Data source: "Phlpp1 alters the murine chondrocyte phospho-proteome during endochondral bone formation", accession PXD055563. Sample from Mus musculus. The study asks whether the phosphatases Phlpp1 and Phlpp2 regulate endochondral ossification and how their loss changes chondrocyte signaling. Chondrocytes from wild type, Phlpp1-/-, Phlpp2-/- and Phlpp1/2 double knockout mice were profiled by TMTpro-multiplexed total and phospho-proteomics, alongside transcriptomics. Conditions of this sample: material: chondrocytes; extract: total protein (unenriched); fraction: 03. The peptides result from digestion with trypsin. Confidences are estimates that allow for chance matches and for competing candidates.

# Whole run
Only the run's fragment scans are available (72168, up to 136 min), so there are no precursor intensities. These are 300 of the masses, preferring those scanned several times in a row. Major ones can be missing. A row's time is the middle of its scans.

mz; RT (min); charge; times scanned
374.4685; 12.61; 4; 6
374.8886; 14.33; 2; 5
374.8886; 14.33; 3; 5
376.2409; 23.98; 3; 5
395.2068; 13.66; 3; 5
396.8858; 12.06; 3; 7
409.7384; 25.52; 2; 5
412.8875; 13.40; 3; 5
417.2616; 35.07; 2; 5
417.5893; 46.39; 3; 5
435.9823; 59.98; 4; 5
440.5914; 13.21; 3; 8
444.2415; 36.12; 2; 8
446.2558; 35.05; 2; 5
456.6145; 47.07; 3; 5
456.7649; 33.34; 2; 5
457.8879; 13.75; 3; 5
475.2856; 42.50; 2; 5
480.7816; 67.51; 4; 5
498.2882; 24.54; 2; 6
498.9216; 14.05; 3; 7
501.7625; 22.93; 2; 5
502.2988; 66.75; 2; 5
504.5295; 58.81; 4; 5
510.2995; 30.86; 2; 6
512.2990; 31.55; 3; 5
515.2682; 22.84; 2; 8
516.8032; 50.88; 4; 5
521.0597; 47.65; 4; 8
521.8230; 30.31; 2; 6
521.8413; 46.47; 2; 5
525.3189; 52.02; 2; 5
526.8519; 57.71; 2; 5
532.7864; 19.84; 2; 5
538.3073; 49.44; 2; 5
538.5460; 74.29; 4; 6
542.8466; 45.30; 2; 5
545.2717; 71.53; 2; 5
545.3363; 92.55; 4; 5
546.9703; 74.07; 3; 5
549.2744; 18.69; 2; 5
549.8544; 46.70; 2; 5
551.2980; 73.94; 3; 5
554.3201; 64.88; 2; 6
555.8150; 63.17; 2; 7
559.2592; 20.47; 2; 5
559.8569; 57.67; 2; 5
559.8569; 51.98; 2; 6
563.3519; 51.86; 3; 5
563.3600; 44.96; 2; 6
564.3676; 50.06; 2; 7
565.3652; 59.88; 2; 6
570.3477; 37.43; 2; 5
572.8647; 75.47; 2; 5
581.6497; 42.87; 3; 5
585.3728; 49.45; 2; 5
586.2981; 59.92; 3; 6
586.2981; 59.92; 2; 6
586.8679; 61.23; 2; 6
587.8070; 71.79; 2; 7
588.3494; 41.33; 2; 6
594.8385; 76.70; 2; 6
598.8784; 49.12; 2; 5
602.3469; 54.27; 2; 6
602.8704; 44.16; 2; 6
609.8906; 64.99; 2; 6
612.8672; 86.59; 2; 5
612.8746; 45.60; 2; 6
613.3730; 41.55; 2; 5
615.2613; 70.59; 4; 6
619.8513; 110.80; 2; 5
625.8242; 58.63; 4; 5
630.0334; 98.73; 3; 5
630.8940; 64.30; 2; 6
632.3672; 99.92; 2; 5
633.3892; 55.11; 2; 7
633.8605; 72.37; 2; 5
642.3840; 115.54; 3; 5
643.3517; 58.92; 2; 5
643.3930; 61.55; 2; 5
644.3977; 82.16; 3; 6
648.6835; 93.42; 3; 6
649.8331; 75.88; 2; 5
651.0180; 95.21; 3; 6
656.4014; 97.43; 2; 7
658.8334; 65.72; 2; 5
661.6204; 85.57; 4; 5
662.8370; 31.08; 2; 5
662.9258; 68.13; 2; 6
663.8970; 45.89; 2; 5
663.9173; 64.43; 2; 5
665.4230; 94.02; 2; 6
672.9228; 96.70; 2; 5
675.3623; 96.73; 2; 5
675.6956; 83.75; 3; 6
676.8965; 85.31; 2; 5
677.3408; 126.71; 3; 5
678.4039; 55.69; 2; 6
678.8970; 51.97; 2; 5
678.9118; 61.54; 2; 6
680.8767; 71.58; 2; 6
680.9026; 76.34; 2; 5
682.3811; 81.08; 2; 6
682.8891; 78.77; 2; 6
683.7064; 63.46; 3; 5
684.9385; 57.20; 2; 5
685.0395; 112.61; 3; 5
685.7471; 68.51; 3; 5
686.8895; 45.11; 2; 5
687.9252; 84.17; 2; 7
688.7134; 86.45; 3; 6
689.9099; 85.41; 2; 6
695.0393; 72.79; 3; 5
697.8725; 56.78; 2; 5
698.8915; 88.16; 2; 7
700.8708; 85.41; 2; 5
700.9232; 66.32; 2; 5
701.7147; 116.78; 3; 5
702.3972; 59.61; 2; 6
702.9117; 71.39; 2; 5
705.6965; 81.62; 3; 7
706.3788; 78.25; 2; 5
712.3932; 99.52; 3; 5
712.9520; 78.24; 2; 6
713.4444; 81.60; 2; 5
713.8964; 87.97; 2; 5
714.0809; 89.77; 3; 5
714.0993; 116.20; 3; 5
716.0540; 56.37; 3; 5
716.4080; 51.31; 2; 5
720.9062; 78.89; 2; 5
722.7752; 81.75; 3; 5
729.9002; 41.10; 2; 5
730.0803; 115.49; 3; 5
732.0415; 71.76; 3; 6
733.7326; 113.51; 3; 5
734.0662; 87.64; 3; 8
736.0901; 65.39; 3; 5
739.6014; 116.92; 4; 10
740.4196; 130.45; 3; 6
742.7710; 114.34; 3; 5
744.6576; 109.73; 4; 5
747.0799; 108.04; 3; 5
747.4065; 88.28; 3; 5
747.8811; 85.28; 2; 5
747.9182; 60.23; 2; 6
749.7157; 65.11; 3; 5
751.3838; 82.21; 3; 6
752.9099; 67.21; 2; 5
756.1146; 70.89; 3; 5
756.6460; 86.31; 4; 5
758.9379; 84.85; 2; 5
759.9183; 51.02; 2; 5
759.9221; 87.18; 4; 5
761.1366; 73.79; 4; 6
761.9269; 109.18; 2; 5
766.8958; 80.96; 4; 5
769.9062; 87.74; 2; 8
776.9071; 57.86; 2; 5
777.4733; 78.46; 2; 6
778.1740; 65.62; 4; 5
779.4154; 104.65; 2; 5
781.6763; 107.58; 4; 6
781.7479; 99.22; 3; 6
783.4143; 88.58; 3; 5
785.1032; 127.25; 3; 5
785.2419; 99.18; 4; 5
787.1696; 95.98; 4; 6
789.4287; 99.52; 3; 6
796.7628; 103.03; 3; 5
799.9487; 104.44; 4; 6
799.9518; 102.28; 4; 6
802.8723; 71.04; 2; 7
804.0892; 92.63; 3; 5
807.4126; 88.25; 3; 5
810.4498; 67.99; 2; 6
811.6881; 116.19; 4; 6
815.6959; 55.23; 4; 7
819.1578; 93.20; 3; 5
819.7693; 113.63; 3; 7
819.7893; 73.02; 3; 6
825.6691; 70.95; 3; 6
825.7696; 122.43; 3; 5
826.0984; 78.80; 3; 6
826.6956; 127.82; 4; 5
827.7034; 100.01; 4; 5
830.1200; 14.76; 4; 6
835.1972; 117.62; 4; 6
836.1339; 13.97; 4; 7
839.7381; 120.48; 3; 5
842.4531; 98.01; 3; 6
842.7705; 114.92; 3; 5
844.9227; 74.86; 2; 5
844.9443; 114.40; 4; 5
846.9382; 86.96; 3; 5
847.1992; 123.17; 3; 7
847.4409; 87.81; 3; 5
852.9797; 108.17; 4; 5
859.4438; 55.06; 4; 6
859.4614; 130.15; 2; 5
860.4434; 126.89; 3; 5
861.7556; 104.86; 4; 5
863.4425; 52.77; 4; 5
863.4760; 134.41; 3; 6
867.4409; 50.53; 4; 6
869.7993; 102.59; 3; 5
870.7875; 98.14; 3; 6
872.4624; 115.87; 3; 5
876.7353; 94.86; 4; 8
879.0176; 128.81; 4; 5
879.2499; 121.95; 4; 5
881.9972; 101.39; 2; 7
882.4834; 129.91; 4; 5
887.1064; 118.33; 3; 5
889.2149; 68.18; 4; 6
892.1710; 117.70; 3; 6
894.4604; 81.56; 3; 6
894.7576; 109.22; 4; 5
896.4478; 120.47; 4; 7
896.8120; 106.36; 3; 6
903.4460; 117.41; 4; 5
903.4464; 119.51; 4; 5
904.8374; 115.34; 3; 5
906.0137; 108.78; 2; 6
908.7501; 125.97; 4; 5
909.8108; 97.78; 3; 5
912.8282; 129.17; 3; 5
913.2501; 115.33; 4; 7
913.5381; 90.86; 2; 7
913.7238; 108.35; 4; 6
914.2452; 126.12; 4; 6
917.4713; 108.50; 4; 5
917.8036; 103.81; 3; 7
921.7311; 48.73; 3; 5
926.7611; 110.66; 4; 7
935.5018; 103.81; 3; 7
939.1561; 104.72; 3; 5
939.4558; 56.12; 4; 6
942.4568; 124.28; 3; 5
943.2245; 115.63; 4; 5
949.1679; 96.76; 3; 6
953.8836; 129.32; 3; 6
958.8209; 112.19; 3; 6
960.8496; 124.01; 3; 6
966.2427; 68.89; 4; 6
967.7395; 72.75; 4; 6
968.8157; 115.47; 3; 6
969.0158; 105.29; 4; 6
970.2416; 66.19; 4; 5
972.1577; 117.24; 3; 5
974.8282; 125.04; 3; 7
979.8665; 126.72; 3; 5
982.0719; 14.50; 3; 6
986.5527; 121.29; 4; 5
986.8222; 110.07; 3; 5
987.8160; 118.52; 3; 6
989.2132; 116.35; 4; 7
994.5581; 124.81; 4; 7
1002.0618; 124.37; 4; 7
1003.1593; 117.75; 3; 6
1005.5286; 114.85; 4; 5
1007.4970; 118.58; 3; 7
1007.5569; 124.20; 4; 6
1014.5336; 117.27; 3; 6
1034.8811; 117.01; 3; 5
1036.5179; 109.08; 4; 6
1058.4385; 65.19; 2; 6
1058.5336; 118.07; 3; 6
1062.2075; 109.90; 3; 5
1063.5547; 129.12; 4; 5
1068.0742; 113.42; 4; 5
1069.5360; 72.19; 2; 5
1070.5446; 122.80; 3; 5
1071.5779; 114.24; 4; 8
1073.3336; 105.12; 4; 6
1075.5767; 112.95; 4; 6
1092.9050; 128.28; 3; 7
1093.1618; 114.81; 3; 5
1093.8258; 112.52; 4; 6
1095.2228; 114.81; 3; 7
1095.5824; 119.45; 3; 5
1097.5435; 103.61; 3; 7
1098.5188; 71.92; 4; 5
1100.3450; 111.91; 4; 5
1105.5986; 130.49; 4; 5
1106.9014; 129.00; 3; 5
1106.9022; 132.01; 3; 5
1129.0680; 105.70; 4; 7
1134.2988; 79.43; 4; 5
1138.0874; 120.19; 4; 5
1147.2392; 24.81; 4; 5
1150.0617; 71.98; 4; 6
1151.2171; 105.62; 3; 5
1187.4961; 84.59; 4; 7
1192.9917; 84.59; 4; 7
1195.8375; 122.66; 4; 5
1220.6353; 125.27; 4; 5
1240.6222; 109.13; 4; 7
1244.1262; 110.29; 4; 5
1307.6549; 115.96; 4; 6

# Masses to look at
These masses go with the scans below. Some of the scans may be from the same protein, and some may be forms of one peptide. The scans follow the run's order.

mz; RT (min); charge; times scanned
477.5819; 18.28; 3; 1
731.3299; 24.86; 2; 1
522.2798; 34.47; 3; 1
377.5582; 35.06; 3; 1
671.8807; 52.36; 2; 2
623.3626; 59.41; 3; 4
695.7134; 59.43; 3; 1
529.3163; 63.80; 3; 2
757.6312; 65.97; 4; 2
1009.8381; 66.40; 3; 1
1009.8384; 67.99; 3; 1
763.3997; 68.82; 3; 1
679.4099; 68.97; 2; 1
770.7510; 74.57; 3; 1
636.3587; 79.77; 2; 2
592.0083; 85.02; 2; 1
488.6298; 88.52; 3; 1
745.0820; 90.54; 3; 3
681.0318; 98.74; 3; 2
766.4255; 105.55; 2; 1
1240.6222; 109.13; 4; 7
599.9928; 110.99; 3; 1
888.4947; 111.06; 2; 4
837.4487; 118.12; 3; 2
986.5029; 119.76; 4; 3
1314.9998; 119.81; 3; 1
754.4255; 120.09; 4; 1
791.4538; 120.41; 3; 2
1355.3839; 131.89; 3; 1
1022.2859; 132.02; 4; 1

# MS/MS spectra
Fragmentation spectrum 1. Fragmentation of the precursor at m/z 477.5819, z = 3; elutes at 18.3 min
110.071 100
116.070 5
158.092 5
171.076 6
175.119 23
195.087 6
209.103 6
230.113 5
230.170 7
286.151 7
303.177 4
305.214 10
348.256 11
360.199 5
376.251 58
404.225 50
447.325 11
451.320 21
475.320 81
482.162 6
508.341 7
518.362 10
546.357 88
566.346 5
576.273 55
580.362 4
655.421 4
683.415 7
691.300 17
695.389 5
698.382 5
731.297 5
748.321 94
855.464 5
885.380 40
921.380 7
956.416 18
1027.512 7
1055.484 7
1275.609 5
Ion assignments:
110.071	imm. H
158.092	y1-NH3
175.119	y1
195.087	int(HG)
209.103	int(AH)
230.113	int(TQ)
286.151	y2-NH3
303.177	y2
305.214	whole tag
348.256	a1
376.251	b1
404.225	y3
447.325	a2
475.320	b2
518.362	a3
546.357	b3
576.273	y5
655.421	a4
683.415	b4
691.300	y6
731.297	y7-NH3
748.321	y7
855.464	b6
885.380	y8
956.416	y9
1027.512	b8
1055.484	y10
Possible peptides:
#1 [+304.2071]-AVAHGDGDTQR [99%]

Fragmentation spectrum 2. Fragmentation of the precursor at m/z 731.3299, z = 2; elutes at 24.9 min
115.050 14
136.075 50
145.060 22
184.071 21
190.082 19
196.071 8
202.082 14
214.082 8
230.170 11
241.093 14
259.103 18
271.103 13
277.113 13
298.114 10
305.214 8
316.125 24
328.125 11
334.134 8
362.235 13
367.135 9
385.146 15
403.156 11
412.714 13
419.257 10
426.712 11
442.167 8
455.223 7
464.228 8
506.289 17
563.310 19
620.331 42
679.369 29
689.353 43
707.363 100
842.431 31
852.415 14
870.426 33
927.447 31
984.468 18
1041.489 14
Ion assignments:
136.075	imm. Y
145.060	y2-H2O
202.082	y3-H2O
259.103	int(GSGG)
305.214	whole tag
362.235	b1
403.156	y6-H2O
419.257	b2
506.289	b3
563.310	b4
620.331	b5
984.468	b9
1041.489	b10
Possible peptides:
#1 [+304.2071]-GGSGGGYGSGGGSGSG [80%]
#2 [+304.2071]-GGSGGGYSGGGGSGSG [5%]
The peaks leave doubt about the order of one residue pair.

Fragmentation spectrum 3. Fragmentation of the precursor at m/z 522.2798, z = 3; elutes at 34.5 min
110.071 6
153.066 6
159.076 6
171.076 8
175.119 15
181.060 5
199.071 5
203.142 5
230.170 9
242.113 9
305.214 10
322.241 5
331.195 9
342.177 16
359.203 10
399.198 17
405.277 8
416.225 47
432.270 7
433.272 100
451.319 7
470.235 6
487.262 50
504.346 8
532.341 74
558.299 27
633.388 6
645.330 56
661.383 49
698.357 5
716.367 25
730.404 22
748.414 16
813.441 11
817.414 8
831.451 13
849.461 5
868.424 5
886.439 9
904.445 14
Ion assignments:
159.076	int(AS)
175.119	y1
242.113	int(GPS)
305.214	whole tag
342.177	y3-NH3
359.203	y3
399.198	y4-NH3
405.277	a1
416.225	y4
433.272	b1
470.235	y5-NH3
487.262	y5
504.346	a2
532.341	b2
558.299	y6
633.388	a3
645.330	y7
661.383	b3
698.357	y8-H2O
716.367	y8
730.404	b4-H2O
748.414	b4
817.414	y9
831.451	b5-H2O
849.461	b5
886.439	y10-H2O
904.445	y10
Possible peptides:
#1 [+304.2071]-QVESTASAAGPSR [99%]

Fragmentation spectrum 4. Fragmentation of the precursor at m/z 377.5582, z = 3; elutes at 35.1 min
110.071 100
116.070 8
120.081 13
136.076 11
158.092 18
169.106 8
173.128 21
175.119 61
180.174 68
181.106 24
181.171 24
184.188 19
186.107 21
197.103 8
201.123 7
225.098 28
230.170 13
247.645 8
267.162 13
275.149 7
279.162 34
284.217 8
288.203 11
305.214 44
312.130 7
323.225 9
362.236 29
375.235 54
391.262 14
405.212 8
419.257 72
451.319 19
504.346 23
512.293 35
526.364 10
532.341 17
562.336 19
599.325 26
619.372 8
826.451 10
Ion assignments:
110.071	imm. H
158.092	y1-NH3
173.128	int(LS-CO)
175.119	y1
197.103	int(SH-CO)
201.123	int(LS)
225.098	int(SH)
247.645	y4-H2O²⁺
288.203	y2
305.214	whole tag
312.130	int(SHS)
362.236	b1
375.235	y3
391.262	a2
419.257	b2
504.346	a3
512.293	y4
532.341	b3
599.325	y5
619.372	b4
Possible peptides:
#1 [+304.2071]-GGLSHSLR [99%]

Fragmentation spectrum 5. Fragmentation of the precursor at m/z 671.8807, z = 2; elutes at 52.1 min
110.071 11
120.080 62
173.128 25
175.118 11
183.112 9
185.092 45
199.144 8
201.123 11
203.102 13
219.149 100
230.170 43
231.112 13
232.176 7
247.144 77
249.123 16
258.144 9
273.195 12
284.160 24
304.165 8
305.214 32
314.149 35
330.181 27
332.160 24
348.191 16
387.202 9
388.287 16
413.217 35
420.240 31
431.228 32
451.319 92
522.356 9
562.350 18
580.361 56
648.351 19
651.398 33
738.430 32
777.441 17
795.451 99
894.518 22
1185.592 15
Ion assignments:
120.080	imm. F
173.128	int(TV-CO)
183.112	int(TV-H2O)
185.092	int(TT-H2O)
201.123	int(TV)
203.102	int(TT)
219.149	a2
231.112	int(FT-H2O)
247.144	b2
249.123	int(FT)
258.144	int(TVG)
305.214	whole tag
330.181	b3-H2O
348.191	b3
431.228	b4-H2O
451.319	y1
562.350	y2-H2O
580.361	y2
651.398	y3
738.430	y4
777.441	y5-H2O
795.451	y5
894.518	y6
Possible peptides:
#1 VFTTVGSAEK[+304.2071] [99%]

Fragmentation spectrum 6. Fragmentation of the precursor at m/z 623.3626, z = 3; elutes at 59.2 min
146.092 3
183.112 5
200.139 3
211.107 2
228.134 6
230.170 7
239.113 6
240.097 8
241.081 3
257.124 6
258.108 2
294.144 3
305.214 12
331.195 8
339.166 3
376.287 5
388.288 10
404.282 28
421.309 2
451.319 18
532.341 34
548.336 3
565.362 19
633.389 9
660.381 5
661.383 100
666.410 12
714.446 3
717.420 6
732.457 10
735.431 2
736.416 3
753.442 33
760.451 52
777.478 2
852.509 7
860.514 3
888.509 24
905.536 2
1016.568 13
Ion assignments:
200.139	int(VQ-CO)
228.134	int(VQ)
240.097	int(QE-H2O)
257.124	int(QQ)
258.108	int(QE)
305.214	whole tag
376.287	a1
404.282	b1
451.319	y1
532.341	b2
548.336	y2-NH3
565.362	y2
633.389	a3
661.383	b3
666.410	y3
732.457	a4
735.431	y4-H2O
736.416	y4-NH3
753.442	y4
760.451	b4
852.509	y5
860.514	a5
888.509	b5
1016.568	b6
Possible peptides:
#1 [+304.2071]-VQEVQQVSTNK[+304.2071] [99%]

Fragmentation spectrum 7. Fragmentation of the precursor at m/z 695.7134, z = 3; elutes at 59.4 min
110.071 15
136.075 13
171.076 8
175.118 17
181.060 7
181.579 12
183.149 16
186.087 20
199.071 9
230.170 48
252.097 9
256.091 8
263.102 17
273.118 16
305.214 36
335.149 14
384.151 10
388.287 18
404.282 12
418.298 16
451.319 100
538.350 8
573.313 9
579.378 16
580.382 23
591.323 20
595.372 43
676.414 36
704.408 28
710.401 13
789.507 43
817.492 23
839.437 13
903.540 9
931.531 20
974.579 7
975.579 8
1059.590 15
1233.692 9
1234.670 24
Ion assignments:
136.075	imm. Y
273.118	int(GTN)
305.214	whole tag
451.319	y1
538.350	y2
573.313	b5-H2O
591.323	b5
595.372	y3
676.414	a6
704.408	b6
710.401	y4
817.492	b7
903.540	a8
931.531	b8
1059.590	b10
Possible peptides:
#1 RVYATILNAGTNTDGSK[+304.2071] [99%]

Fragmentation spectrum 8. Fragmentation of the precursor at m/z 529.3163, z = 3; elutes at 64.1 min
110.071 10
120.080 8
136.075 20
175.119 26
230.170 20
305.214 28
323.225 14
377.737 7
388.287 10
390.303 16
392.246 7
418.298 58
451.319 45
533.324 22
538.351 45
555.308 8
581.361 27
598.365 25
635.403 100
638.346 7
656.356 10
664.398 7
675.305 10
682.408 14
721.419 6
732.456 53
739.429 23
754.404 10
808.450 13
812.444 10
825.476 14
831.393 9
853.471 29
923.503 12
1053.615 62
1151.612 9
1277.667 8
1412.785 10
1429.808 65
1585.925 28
Ion assignments:
175.119	y1
305.214	whole tag
377.737	y6²⁺
390.303	a1
418.298	b1
533.324	b2
598.365	y5
923.503	y8-NH3
1053.615	y9
1151.612	y10-NH3
1585.925	precursor
Possible peptides:
#1 [+304.2071]-IDLGERPVVQR [99%]

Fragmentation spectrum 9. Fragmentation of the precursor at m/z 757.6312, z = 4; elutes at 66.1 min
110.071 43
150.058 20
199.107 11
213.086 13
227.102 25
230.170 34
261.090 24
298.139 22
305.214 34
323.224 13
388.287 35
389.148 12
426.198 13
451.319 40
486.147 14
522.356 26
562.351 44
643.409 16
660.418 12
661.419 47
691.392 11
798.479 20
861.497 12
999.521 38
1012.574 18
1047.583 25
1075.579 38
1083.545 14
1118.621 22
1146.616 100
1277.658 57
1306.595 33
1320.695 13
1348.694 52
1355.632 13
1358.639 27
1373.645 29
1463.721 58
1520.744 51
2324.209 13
Ion assignments:
150.058	y1
261.090	y2-H2O
298.139	int(PEA)
305.214	whole tag
389.148	y3-H2O
426.198	int(PEAQ)
691.392	int(EK[+304.2071]E)
1047.583	a7
1075.579	b7
1118.621	a8
1146.616	b8
1277.658	b9
1320.695	a10
1348.694	b10
1463.721	b11
1520.744	b12
2324.209	b16
Possible peptides:
#1 [+304.2071]-RLNEGNSAMAN[+0.9840]GIEK[+304.2071]EPEAQEM [90%]

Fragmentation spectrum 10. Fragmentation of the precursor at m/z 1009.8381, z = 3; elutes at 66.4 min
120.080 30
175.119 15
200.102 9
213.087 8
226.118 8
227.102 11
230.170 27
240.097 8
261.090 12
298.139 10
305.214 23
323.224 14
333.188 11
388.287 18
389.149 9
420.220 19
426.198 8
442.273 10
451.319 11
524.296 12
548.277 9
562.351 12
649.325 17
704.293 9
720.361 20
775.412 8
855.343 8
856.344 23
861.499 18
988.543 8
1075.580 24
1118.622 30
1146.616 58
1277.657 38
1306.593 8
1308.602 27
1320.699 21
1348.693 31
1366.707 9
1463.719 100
Same neutral mass as scan 9, at another charge and at about the same time. Shared peaks include that scan's b7, b8, b9, b10 and b11.
Ion assignments:
261.090	y2-H2O
298.139	int(PEA)
305.214	whole tag
389.149	y3-H2O
426.198	int(PEAQ)
704.293	y6
988.543	b6
1075.580	b7
1118.622	a8
1146.616	b8
1277.657	b9
1320.699	a10
1348.693	b10
1463.719	b11
Possible peptides:
#1 [+304.2071]-RLNEGNSAMAN[+0.9840]GIEK[+304.2071]EPEAQEM [85%]

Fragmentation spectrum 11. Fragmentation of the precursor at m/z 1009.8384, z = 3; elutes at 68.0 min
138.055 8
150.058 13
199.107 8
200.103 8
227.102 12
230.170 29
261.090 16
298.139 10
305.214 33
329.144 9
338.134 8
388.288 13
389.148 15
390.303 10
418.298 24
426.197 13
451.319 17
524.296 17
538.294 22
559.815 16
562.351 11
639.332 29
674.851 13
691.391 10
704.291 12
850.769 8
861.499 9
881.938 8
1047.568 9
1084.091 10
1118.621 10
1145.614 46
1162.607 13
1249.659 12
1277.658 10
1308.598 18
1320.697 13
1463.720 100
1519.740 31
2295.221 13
Same precursor as scan 10, but 2 min later. Recurring here: scan 10's b9, b11 and y6.
Ion assignments:
150.058	y1
261.090	y2-H2O
298.139	int(PEA)
305.214	whole tag
329.144	int(EAQ)
389.148	y3-H2O
426.197	int(PEAQ)
538.294	b7²⁺
639.332	b9²⁺
674.851	b10²⁺
691.391	int(EK[+304.2071]E)
704.291	y6
881.938	b14²⁺
1162.607	b16²⁺
1249.659	a9
1277.658	b9
1463.720	b11
Possible peptides:
#1 [+304.2071]-RLNEGNSAMAN[+0.9840]GIEK[+304.2071]EPEAQEM [90%]

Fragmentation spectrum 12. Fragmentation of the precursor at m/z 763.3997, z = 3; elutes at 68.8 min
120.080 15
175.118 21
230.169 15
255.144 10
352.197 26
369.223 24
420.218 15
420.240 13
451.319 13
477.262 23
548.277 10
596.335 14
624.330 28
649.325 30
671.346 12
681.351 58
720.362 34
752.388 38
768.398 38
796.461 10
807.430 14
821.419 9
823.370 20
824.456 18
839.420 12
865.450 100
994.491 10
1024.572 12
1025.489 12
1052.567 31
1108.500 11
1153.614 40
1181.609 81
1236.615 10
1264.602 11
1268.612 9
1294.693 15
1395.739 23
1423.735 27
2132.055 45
Ion assignments:
120.080	imm. F
175.118	y1
255.144	y2-NH3
352.197	y3-NH3
369.223	y3
671.346	y6
752.388	b10-NH3²⁺
768.398	y7
796.461	a4
807.430	b4-NH3
824.456	b4
865.450	y8
994.491	y9
1024.572	a6
1052.567	b6
1153.614	a7
1181.609	b7
1236.615	y11
1294.693	b8
1395.739	a9
1423.735	b9
Possible peptides:
#1 [+304.2071]-RSFEVEEIEPPNSTPPR [99%]

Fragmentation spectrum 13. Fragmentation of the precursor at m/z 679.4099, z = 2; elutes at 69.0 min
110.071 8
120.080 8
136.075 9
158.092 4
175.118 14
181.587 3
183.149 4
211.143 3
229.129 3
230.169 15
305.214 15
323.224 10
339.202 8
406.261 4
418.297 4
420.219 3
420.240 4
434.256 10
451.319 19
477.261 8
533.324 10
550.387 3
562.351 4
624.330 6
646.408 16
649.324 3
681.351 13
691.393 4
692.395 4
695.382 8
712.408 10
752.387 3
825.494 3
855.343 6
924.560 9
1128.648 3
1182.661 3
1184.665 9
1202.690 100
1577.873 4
Ion assignments:
158.092	y1-NH3
175.118	y1
229.129	y2-NH3
305.214	whole tag
339.202	int(PIQ)
406.261	a1
434.256	b1
533.324	b2
646.408	b3
695.382	y6-NH3
712.408	y6
825.494	y7
924.560	y8
Possible peptides:
#1 [+304.2071]-EVLPIQQAR [99%]

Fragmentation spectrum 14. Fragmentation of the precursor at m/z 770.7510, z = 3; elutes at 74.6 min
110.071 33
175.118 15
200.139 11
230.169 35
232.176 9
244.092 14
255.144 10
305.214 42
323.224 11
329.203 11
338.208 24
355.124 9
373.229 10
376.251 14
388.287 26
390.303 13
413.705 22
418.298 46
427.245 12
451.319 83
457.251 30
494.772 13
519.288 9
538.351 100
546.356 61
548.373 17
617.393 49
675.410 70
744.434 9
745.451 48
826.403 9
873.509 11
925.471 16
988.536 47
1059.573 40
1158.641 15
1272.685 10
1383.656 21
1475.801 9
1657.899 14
Ion assignments:
110.071	imm. H
244.092	int(QD)
305.214	whole tag
329.203	y3-H2O²⁺
338.208	y3²⁺
390.303	a1
413.705	y4²⁺
418.298	b1
451.319	y1
538.351	y2
546.356	b2
617.393	b3
675.410	y3
745.451	b4
826.403	y4
873.509	b5
925.471	y5
988.536	b6
1059.573	b7
1158.641	b8
1272.685	b9
Possible peptides:
#1 [+304.2071]-LQAQQDAVNIVC[+47.9847]HSK[+304.2071] [90%]

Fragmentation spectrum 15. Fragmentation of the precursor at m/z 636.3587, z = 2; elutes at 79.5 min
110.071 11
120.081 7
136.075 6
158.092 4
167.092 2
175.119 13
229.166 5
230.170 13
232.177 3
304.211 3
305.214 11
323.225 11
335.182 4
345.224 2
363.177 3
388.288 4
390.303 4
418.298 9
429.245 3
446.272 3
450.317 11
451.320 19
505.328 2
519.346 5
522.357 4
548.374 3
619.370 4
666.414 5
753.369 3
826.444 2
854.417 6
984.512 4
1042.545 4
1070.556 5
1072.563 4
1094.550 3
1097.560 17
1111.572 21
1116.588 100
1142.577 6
Ion assignments:
120.081	imm. F
158.092	y1-NH3
175.119	y1
305.214	whole tag
345.224	y3
390.303	a1
418.298	b1
429.245	y4-NH3
446.272	y4
519.346	b2
666.414	b3
753.369	y6
826.444	b4
854.417	y7
984.512	b6
Possible peptides:
#1 [+304.2071]-ITFC[+57.0215]TGIR [99%]

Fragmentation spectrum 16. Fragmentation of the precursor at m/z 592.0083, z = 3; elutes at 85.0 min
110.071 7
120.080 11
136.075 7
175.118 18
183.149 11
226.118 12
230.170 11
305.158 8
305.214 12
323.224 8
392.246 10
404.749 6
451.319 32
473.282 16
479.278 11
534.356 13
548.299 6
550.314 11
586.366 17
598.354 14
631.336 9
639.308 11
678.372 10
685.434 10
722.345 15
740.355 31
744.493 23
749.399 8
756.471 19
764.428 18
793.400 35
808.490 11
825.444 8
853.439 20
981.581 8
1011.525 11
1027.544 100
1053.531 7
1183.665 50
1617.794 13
Ion assignments:
305.214	whole tag
392.246	b1
404.749	y4²⁺
451.319	y1
479.278	b2
534.356	y2-CH4SO
598.354	y2
639.308	b3
722.345	b4-H2O
740.355	b4
744.493	y4-CH4SO
808.490	y4
825.444	a5
853.439	b5
Possible peptides:
#1 [+304.2071]-SSC[+57.0215]TIIPLM[+15.9949]K[+304.2071] [99%]

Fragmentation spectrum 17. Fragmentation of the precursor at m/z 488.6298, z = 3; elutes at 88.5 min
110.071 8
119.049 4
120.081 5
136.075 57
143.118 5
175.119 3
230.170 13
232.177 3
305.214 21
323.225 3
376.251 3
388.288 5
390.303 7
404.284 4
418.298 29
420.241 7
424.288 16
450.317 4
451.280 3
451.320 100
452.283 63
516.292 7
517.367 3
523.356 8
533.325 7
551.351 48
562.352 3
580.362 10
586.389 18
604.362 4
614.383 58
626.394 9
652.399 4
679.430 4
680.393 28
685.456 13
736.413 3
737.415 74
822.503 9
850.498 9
Ion assignments:
120.081	imm. F
136.075	imm. Y
305.214	whole tag
424.288	a1
451.320	y1
452.283	b1
523.356	a2
551.351	b2
614.383	y2
652.399	a3
680.393	b3
737.415	b4
822.503	a5
850.498	b5
Possible peptides:
#1 [+304.2071]-FVEGLYK[+304.2071] [99%]

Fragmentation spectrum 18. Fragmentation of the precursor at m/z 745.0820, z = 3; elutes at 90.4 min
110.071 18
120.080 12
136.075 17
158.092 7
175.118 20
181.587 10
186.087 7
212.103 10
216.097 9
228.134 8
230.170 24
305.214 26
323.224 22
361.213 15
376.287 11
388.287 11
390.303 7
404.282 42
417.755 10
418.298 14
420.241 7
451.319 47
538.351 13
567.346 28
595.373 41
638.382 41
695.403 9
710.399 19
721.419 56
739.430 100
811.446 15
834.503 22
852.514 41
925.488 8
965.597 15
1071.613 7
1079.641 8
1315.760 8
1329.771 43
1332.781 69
Against scan 7, this peptide measures about 148.11 Da heavier. The peaks in common include scan 7's y1, y2, y3 and y4. Moved by the same mass: scan 7's b5 to 739.430 (b4 here), b6 to 852.514 (b5 here), b7 to 965.597 (b6 here), b8 to 1079.641 (b7 here).
Ion assignments:
136.075	imm. Y
158.092	int(NA-CO)
186.087	int(NA)
216.097	int(TN)
228.134	int(LN)
305.214	whole tag
376.287	a1
404.282	b1
451.319	y1
538.351	y2
567.346	b2
595.373	y3
638.382	b3
710.399	y4
721.419	b4-H2O
739.430	b4
811.446	y5
834.503	b5-H2O
852.514	b5
925.488	y6
965.597	b6
1079.641	b7
Possible peptides:
#1 [+304.2071]-VYATILNAGTNTDGSK[+304.2071] [99%]

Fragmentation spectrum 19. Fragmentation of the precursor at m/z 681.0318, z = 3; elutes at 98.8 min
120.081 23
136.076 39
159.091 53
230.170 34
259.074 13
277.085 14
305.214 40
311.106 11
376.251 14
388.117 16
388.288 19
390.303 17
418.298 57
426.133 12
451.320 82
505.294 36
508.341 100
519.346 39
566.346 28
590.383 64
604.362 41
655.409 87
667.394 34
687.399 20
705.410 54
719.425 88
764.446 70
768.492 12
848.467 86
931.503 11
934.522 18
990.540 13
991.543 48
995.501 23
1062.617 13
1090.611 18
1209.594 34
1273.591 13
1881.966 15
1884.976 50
Ion assignments:
120.081	imm. F
136.076	imm. Y
259.074	int(EM[+15.9949]-H2O)
277.085	int(EM[+15.9949])
305.214	whole tag
311.106	int(M[+15.9949]Y)
390.303	a1
418.298	b1
426.133	int(M[+15.9949]YD)
451.320	y1
508.341	y2
519.346	b2
590.383	b3
655.409	y3
719.425	b4
768.492	y4
848.467	b5
931.503	b6-CH4SO
995.501	b6
1209.594	b8-CH4SO
1273.591	b8
Possible peptides:
#1 [+304.2071]-ITAEEM[+15.9949]YDIFGK[+304.2071] [99%]
Looks chimeric with: [+304.2071]-AEVTLDGVWPTDK[+304.2071] [z=3] - b2 505.294, y2 566.346, b3 604.362, y3 667.394, b4 705.410, y4 764.446, b7 990.540

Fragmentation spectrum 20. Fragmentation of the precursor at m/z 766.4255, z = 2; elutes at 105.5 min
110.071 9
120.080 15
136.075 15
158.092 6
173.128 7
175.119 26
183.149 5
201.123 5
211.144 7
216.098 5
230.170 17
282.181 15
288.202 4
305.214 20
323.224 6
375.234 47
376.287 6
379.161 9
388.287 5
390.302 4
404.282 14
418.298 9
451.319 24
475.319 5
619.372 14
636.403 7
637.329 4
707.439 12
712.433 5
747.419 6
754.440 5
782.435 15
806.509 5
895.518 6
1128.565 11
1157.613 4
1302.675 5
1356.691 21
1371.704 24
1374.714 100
Ion assignments:
120.080	imm. F
136.075	imm. Y
158.092	y1-NH3
175.119	y1
288.202	y2
305.214	whole tag
375.234	y3
376.287	a1
379.161	int(TNY)
404.282	b1
619.372	b3
637.329	y5
754.440	a4
782.435	b4
895.518	b5
1128.565	y9
1157.613	b7
Possible peptides:
#1 [+304.2071]-VTNYIFDSLR [99%]

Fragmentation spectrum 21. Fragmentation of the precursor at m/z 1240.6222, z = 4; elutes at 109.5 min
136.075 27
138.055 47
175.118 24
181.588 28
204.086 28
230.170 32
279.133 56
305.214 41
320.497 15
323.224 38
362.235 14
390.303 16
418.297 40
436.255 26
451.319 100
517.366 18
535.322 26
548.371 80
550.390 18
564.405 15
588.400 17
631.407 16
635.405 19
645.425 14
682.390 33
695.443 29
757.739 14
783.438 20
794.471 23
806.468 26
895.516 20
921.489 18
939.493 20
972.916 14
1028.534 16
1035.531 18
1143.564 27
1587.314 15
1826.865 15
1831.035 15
Ion assignments: none made
Possible peptides: unknown

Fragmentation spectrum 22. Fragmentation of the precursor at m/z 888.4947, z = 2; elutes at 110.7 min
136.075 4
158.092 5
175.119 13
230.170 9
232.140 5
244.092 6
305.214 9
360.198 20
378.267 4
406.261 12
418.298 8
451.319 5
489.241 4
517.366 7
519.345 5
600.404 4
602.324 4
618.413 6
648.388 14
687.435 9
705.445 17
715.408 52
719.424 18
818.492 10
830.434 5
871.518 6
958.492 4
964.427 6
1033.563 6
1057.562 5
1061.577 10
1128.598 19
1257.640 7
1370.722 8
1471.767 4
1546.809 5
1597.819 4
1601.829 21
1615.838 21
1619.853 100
Ion assignments:
158.092	y1-NH3
175.119	y1
232.140	y2
244.092	int(QD)
305.214	whole tag
360.198	y3
378.267	a1
406.261	b1
489.241	y4
519.345	b2
602.324	y5
648.388	b3
715.408	y6
719.424	b4
818.492	b5
830.434	y7
958.492	y8
1057.562	y9
1061.577	b7
1128.598	y10
1257.640	y11
1370.722	y12
Possible peptides:
#1 [+304.2071]-TLEAVQDLLEQGR [99%]

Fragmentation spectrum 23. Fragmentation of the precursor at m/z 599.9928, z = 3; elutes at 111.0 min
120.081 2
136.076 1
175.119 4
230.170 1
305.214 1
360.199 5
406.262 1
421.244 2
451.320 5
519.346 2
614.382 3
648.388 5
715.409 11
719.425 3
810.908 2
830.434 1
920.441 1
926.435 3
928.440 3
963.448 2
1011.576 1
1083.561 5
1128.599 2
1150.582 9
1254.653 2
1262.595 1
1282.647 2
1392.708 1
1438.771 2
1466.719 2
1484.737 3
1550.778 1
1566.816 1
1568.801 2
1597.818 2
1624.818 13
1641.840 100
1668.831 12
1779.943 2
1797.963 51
Compared with scan 22, the neutral mass is about 21.98 Da heavier. Shared peaks include that scan's b1, b2, b3, b4, y1, y3 and y6. Shifted by that mass: scan 22's b7 to 1083.561, y10 to 1150.582, y12 to 1392.708.
Ion assignments:
175.119	y1
305.214	whole tag
360.199	y3
406.262	b1
519.346	b2
648.388	b3
715.409	y6
719.425	b4
963.448	y8-NH3
1083.561	b7
1150.582	y10
1262.595	y11-NH3
1392.708	y12
1438.771	b10
1566.816	b11
1797.963	precursor
Possible peptides:
#1 [+304.2071]-TLEAVQDLLEQGR plus a sodium ion in place of a proton (+21.982 Da), site not determined [90%]

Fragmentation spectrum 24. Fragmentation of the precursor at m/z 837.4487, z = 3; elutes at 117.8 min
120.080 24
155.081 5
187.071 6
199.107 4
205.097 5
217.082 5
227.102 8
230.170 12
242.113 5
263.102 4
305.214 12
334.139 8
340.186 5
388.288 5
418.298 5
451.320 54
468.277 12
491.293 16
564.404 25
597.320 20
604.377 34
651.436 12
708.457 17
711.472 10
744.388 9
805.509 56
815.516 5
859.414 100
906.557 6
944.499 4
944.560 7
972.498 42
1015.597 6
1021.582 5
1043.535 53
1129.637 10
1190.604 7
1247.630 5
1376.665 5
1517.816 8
Ion assignments:
120.080	imm. F
155.081	int(PG)
187.071	int(GE)
199.107	int(TP)
205.097	int(FG)
217.082	int(DT)
242.113	int(PGS)
263.102	int(FD)
305.214	whole tag
334.139	int(FGE)
451.320	y1
468.277	b1
564.404	y2
597.320	b2
651.436	y3
708.457	y4
744.388	b3
805.509	y5
859.414	b4
906.557	y6
944.499	a5
972.498	b5
1021.582	y7
1043.535	b6
1190.604	b7
1247.630	b8
1376.665	b9
Possible peptides:
#1 [+304.2071]-YEFDLAFGELDTPGSLK[+304.2071] [99%]

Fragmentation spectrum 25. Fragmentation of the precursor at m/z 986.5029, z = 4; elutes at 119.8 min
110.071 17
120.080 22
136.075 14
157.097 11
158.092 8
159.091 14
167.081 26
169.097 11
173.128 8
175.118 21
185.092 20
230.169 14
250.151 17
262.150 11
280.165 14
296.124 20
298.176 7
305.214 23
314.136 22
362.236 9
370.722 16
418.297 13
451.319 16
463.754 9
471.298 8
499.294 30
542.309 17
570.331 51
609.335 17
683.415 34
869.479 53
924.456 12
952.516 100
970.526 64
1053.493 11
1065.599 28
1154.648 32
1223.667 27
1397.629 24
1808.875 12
Ion assignments:
110.071	imm. H
120.080	imm. F
157.097	int(PS-CO)
158.092	y1-NH3
159.091	imm. W
167.081	int(PS-H2O)
169.097	int(PA)
175.118	y1
185.092	int(PS)
250.151	b2²⁺
262.150	y2
280.165	int(LPS-H2O)
296.124	int(PSE-H2O)
298.176	int(LPS)
305.214	whole tag
314.136	int(PSE)
362.236	b1
370.722	b5²⁺
471.298	a2
499.294	b2
542.309	b8²⁺
570.331	b3
609.335	y5
683.415	b4
869.479	b6
924.456	y7
952.516	b7-H2O
970.526	b7
1053.493	y8
1065.599	b8-H2O
1154.648	b9
1397.629	y11
Possible peptides:
#1 [+304.2071]-GHALGETLAC[+57.0215]LPSEVQPAPSLLSQEEWESLFSR [90%]

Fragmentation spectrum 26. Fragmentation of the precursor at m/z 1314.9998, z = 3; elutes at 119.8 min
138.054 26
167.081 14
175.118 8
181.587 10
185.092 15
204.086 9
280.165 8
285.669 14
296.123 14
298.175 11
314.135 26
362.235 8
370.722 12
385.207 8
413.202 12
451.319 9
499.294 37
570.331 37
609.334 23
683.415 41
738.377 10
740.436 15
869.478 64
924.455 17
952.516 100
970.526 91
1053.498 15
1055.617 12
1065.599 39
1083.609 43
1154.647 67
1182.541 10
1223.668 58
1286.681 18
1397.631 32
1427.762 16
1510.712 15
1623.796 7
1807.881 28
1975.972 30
The same neutral mass as scan 25, in a different charge state and at about the same time. Shared peaks include that scan's b6, b7, b9, y1, y5, y7, y8 and y11.
Ion assignments:
167.081	int(PS-H2O)
175.118	y1
185.092	int(PS)
280.165	int(LPS-H2O)
285.669	b3²⁺
296.123	int(PSE-H2O)
298.175	int(LPS)
314.135	int(PSE)
362.235	b1
370.722	b5²⁺
413.202	int(PSEV)
499.294	b2
570.331	b3
609.334	y5
683.415	b4
738.377	y6
740.436	b5
869.478	b6
924.455	y7
952.516	b7-H2O
970.526	b7
1053.498	y8
1055.617	a8
1065.599	b8-H2O
1083.609	b8
1154.647	b9
1182.541	y9
1397.631	y11
1427.762	b11
1510.712	y12
1623.796	y13
1807.881	y15
1975.972	y17
Possible peptides:
#1 [+304.2071]-GHALGETLAC[+57.0215]LPSEVQPAPSLLSQEEWESLFSR [99%]

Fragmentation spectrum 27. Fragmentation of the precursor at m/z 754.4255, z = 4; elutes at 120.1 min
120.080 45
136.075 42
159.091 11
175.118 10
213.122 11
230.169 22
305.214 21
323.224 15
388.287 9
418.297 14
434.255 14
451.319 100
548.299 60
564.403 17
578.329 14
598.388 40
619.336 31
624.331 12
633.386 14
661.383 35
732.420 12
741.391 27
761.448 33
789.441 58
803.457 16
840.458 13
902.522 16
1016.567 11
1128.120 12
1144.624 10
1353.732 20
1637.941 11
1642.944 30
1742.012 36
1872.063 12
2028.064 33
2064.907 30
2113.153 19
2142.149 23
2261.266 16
Ion assignments:
120.080	imm. F
136.075	imm. Y
305.214	whole tag
434.255	b1
451.319	y1
548.299	b2
598.388	y2
633.386	a3
661.383	b3
761.448	y3
789.441	b4
902.522	b5
1016.567	b6
1144.624	b7
1642.944	y11
1742.012	y12
2028.064	b15
2113.153	y15
Possible peptides:
#1 [+304.2071]-ENLQLNQEVGAIREELLYFK[+304.2071] [99%]

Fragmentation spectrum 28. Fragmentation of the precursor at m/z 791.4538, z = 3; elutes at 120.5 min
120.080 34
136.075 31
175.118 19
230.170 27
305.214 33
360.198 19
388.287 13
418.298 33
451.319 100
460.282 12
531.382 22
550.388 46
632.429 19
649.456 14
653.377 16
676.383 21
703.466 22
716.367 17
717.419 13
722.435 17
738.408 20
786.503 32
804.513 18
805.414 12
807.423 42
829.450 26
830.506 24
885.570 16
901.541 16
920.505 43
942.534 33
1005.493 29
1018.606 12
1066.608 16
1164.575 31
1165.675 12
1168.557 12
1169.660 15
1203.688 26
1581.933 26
Ion assignments:
175.118	y1
305.214	whole tag
360.198	y3
418.298	b1
531.382	b2
632.429	b3
703.466	b4
716.367	y6
786.503	b5-H2O
804.513	b5
829.450	y7
885.570	b6-H2O
942.534	y8
1018.606	b7
1169.660	y10
1203.688	b9
Possible peptides:
#1 [+304.2071]-ILTATVDNANILLQIDNAR [99%]

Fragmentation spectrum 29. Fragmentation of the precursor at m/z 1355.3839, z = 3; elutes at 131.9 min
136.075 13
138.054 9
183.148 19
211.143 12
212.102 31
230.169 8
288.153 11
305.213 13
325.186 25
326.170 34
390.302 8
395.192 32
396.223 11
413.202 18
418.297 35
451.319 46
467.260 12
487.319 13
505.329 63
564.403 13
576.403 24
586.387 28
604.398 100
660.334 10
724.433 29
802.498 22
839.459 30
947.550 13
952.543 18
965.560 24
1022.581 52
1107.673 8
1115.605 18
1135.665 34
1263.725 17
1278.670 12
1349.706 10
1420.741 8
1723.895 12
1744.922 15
Ion assignments:
136.075	imm. Y
183.148	int(PL-CO)
211.143	int(PL)
212.102	int(PN)
305.213	whole tag
325.186	int(IPN)
326.170	int(PLD)
390.302	a1
396.223	int(PNLA)
413.202	int(PLDS)
418.297	b1
451.319	y1
467.260	int(PNLAA)
487.319	b2-H2O
505.329	b2
564.403	y2
576.403	a3
586.387	b3-H2O
604.398	b3
660.334	int(PTYGLQ)
724.433	y3
802.498	b5
839.459	y4
947.550	b6-H2O
952.543	y5
965.560	b6
1022.581	b7
1107.673	a8
1115.605	y6
1135.665	b8
1263.725	b9
1278.670	y7
1349.706	y8
1420.741	y9
1723.895	b13
1744.922	y12
Possible peptides:
#1 [+304.2071]-LSVPTYGLQC[+57.0215]TQAAPLDSIPNLAAYYIDC[+57.0215]IK[+304.2071] [99%]

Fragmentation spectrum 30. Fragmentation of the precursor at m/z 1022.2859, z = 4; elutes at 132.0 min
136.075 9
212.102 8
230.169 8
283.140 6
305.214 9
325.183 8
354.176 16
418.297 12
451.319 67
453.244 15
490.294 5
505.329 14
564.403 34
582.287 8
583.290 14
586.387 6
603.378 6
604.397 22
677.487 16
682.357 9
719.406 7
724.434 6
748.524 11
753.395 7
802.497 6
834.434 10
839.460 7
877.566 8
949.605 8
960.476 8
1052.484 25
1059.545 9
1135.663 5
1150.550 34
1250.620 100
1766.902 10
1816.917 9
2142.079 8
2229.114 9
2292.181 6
Ion assignments:
136.075	imm. Y
305.214	whole tag
418.297	b1
451.319	y1
505.329	b2
564.403	y2
586.387	b3-H2O
604.397	b3
724.434	y3
802.497	b5
839.460	y4
1135.663	b8
2142.079	b17
2229.114	b18
2292.181	y17
Possible peptides:
#1 [+304.2071]-LSVPTYGLQC[+57.0215]TQAAPLDSIPNLAAYYIDC[+57.0215]IK[+304.2071] plus a sodium ion in place of a proton (+21.982 Da), site not determined [40%]

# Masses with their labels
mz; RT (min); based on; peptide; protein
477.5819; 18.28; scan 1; [+304.2071]-AVAHGDGDTQR; Fasn
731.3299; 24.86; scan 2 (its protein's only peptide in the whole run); [+304.2071]-GGSGGGYGSGGGSGSG (uncertain); Krt2 (or a close relative), a contaminant, if the peptide is right (rests on one peptide)
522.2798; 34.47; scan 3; [+304.2071]-QVESTASAAGPSR; Septin9
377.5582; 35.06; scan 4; [+304.2071]-GGLSHSLR; Tbc1d15
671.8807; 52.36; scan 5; VFTTVGSAEK[+304.2071]; Fasn
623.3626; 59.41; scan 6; [+304.2071]-VQEVQQVSTNK[+304.2071]; Fasn
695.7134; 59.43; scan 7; RVYATILNAGTNTDGSK[+304.2071]; Fasn
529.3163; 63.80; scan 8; [+304.2071]-IDLGERPVVQR; Tbc1d15
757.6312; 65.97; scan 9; [+304.2071]-RLNEGNSAMAN[+0.9840]GIEK[+304.2071]EPEAQEM; Septin9
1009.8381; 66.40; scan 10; [+304.2071]-RLNEGNSAMAN[+0.9840]GIEK[+304.2071]EPEAQEM; Septin9
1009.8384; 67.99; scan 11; [+304.2071]-RLNEGNSAMAN[+0.9840]GIEK[+304.2071]EPEAQEM; Septin9
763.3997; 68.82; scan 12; [+304.2071]-RSFEVEEIEPPNSTPPR; Septin9
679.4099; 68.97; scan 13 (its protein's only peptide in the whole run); [+304.2071]-EVLPIQQAR; Abhd14a (rests on one peptide)
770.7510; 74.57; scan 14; [+304.2071]-LQAQQDAVNIVC[+47.9847]HSK[+304.2071]; Psmd4
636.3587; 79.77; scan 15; [+304.2071]-ITFC[+57.0215]TGIR; Psmd4
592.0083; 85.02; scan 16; [+304.2071]-SSC[+57.0215]TIIPLM[+15.9949]K[+304.2071]; Fasn
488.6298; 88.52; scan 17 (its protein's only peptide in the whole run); [+304.2071]-FVEGLYK[+304.2071]; TTR of Bos taurus, a contaminant (rests on one peptide)
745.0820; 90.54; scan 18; [+304.2071]-VYATILNAGTNTDGSK[+304.2071]; Fasn
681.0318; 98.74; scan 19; [+304.2071]-ITAEEM[+15.9949]YDIFGK[+304.2071]; Sf3b6
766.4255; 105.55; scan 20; [+304.2071]-VTNYIFDSLR; Tbc1d15
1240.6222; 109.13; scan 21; unassigned; -
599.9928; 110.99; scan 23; [+304.2071]-TLEAVQDLLEQGR with a sodium ion in place of a proton (+21.982 Da) (unlocalised); Fasn
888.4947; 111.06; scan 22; [+304.2071]-TLEAVQDLLEQGR; Fasn
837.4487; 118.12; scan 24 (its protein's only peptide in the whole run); [+304.2071]-YEFDLAFGELDTPGSLK[+304.2071]; Itprip (rests on one peptide)
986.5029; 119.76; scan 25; [+304.2071]-GHALGETLAC[+57.0215]LPSEVQPAPSLLSQEEWESLFSR; Fasn
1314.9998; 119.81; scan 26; [+304.2071]-GHALGETLAC[+57.0215]LPSEVQPAPSLLSQEEWESLFSR; Fasn
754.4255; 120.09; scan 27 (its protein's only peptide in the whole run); [+304.2071]-ENLQLNQEVGAIREELLYFK[+304.2071]; Pter (rests on one peptide)
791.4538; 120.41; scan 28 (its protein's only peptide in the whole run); [+304.2071]-ILTATVDNANILLQIDNAR; KRT17 of Homo sapiens (or a close relative), a contaminant (rests on one peptide)
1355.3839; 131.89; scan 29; [+304.2071]-LSVPTYGLQC[+57.0215]TQAAPLDSIPNLAAYYIDC[+57.0215]IK[+304.2071]; Fasn
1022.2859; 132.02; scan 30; [+304.2071]-LSVPTYGLQC[+57.0215]TQAAPLDSIPNLAAYYIDC[+57.0215]IK[+304.2071], carrying a sodium ion in place of a proton (+21.982 Da) at an undetermined site (only a guess); Fasn, if the peptide is right

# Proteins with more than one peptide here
- Scans 1, 5, 6, 7, 16, 18, 22, 23, 25, 26 and 29: 9 peptides of Fatty acid synthase (Fasn, P19096). These scans cover residues 241-257, 430-442, 479-489, 777-786, 1345-1377, 1688-1697, 2109-2119 and 2257-2287 of its 2504 residues. Scan 30 may belong here too.
- Scans 3, 9, 10, 11 and 12: 3 peptides of Septin-9 (Septin9, Q80UG5). These scans cover residues 29-45, 118-130 and 562-583 of its 583 residues.
- Scans 4, 8 and 20: 3 peptides of TBC1 domain family member 15 (Tbc1d15, Q9CXF4). These scans cover residues 236-245, 286-296 and 328-335 of its 671 residues.
- Scans 14 and 15: 2 peptides of 26S proteasome non-ATPase regulatory subunit 4 (Psmd4, O35226). These scans cover residues 26-40 and 84-91 of its 376 residues.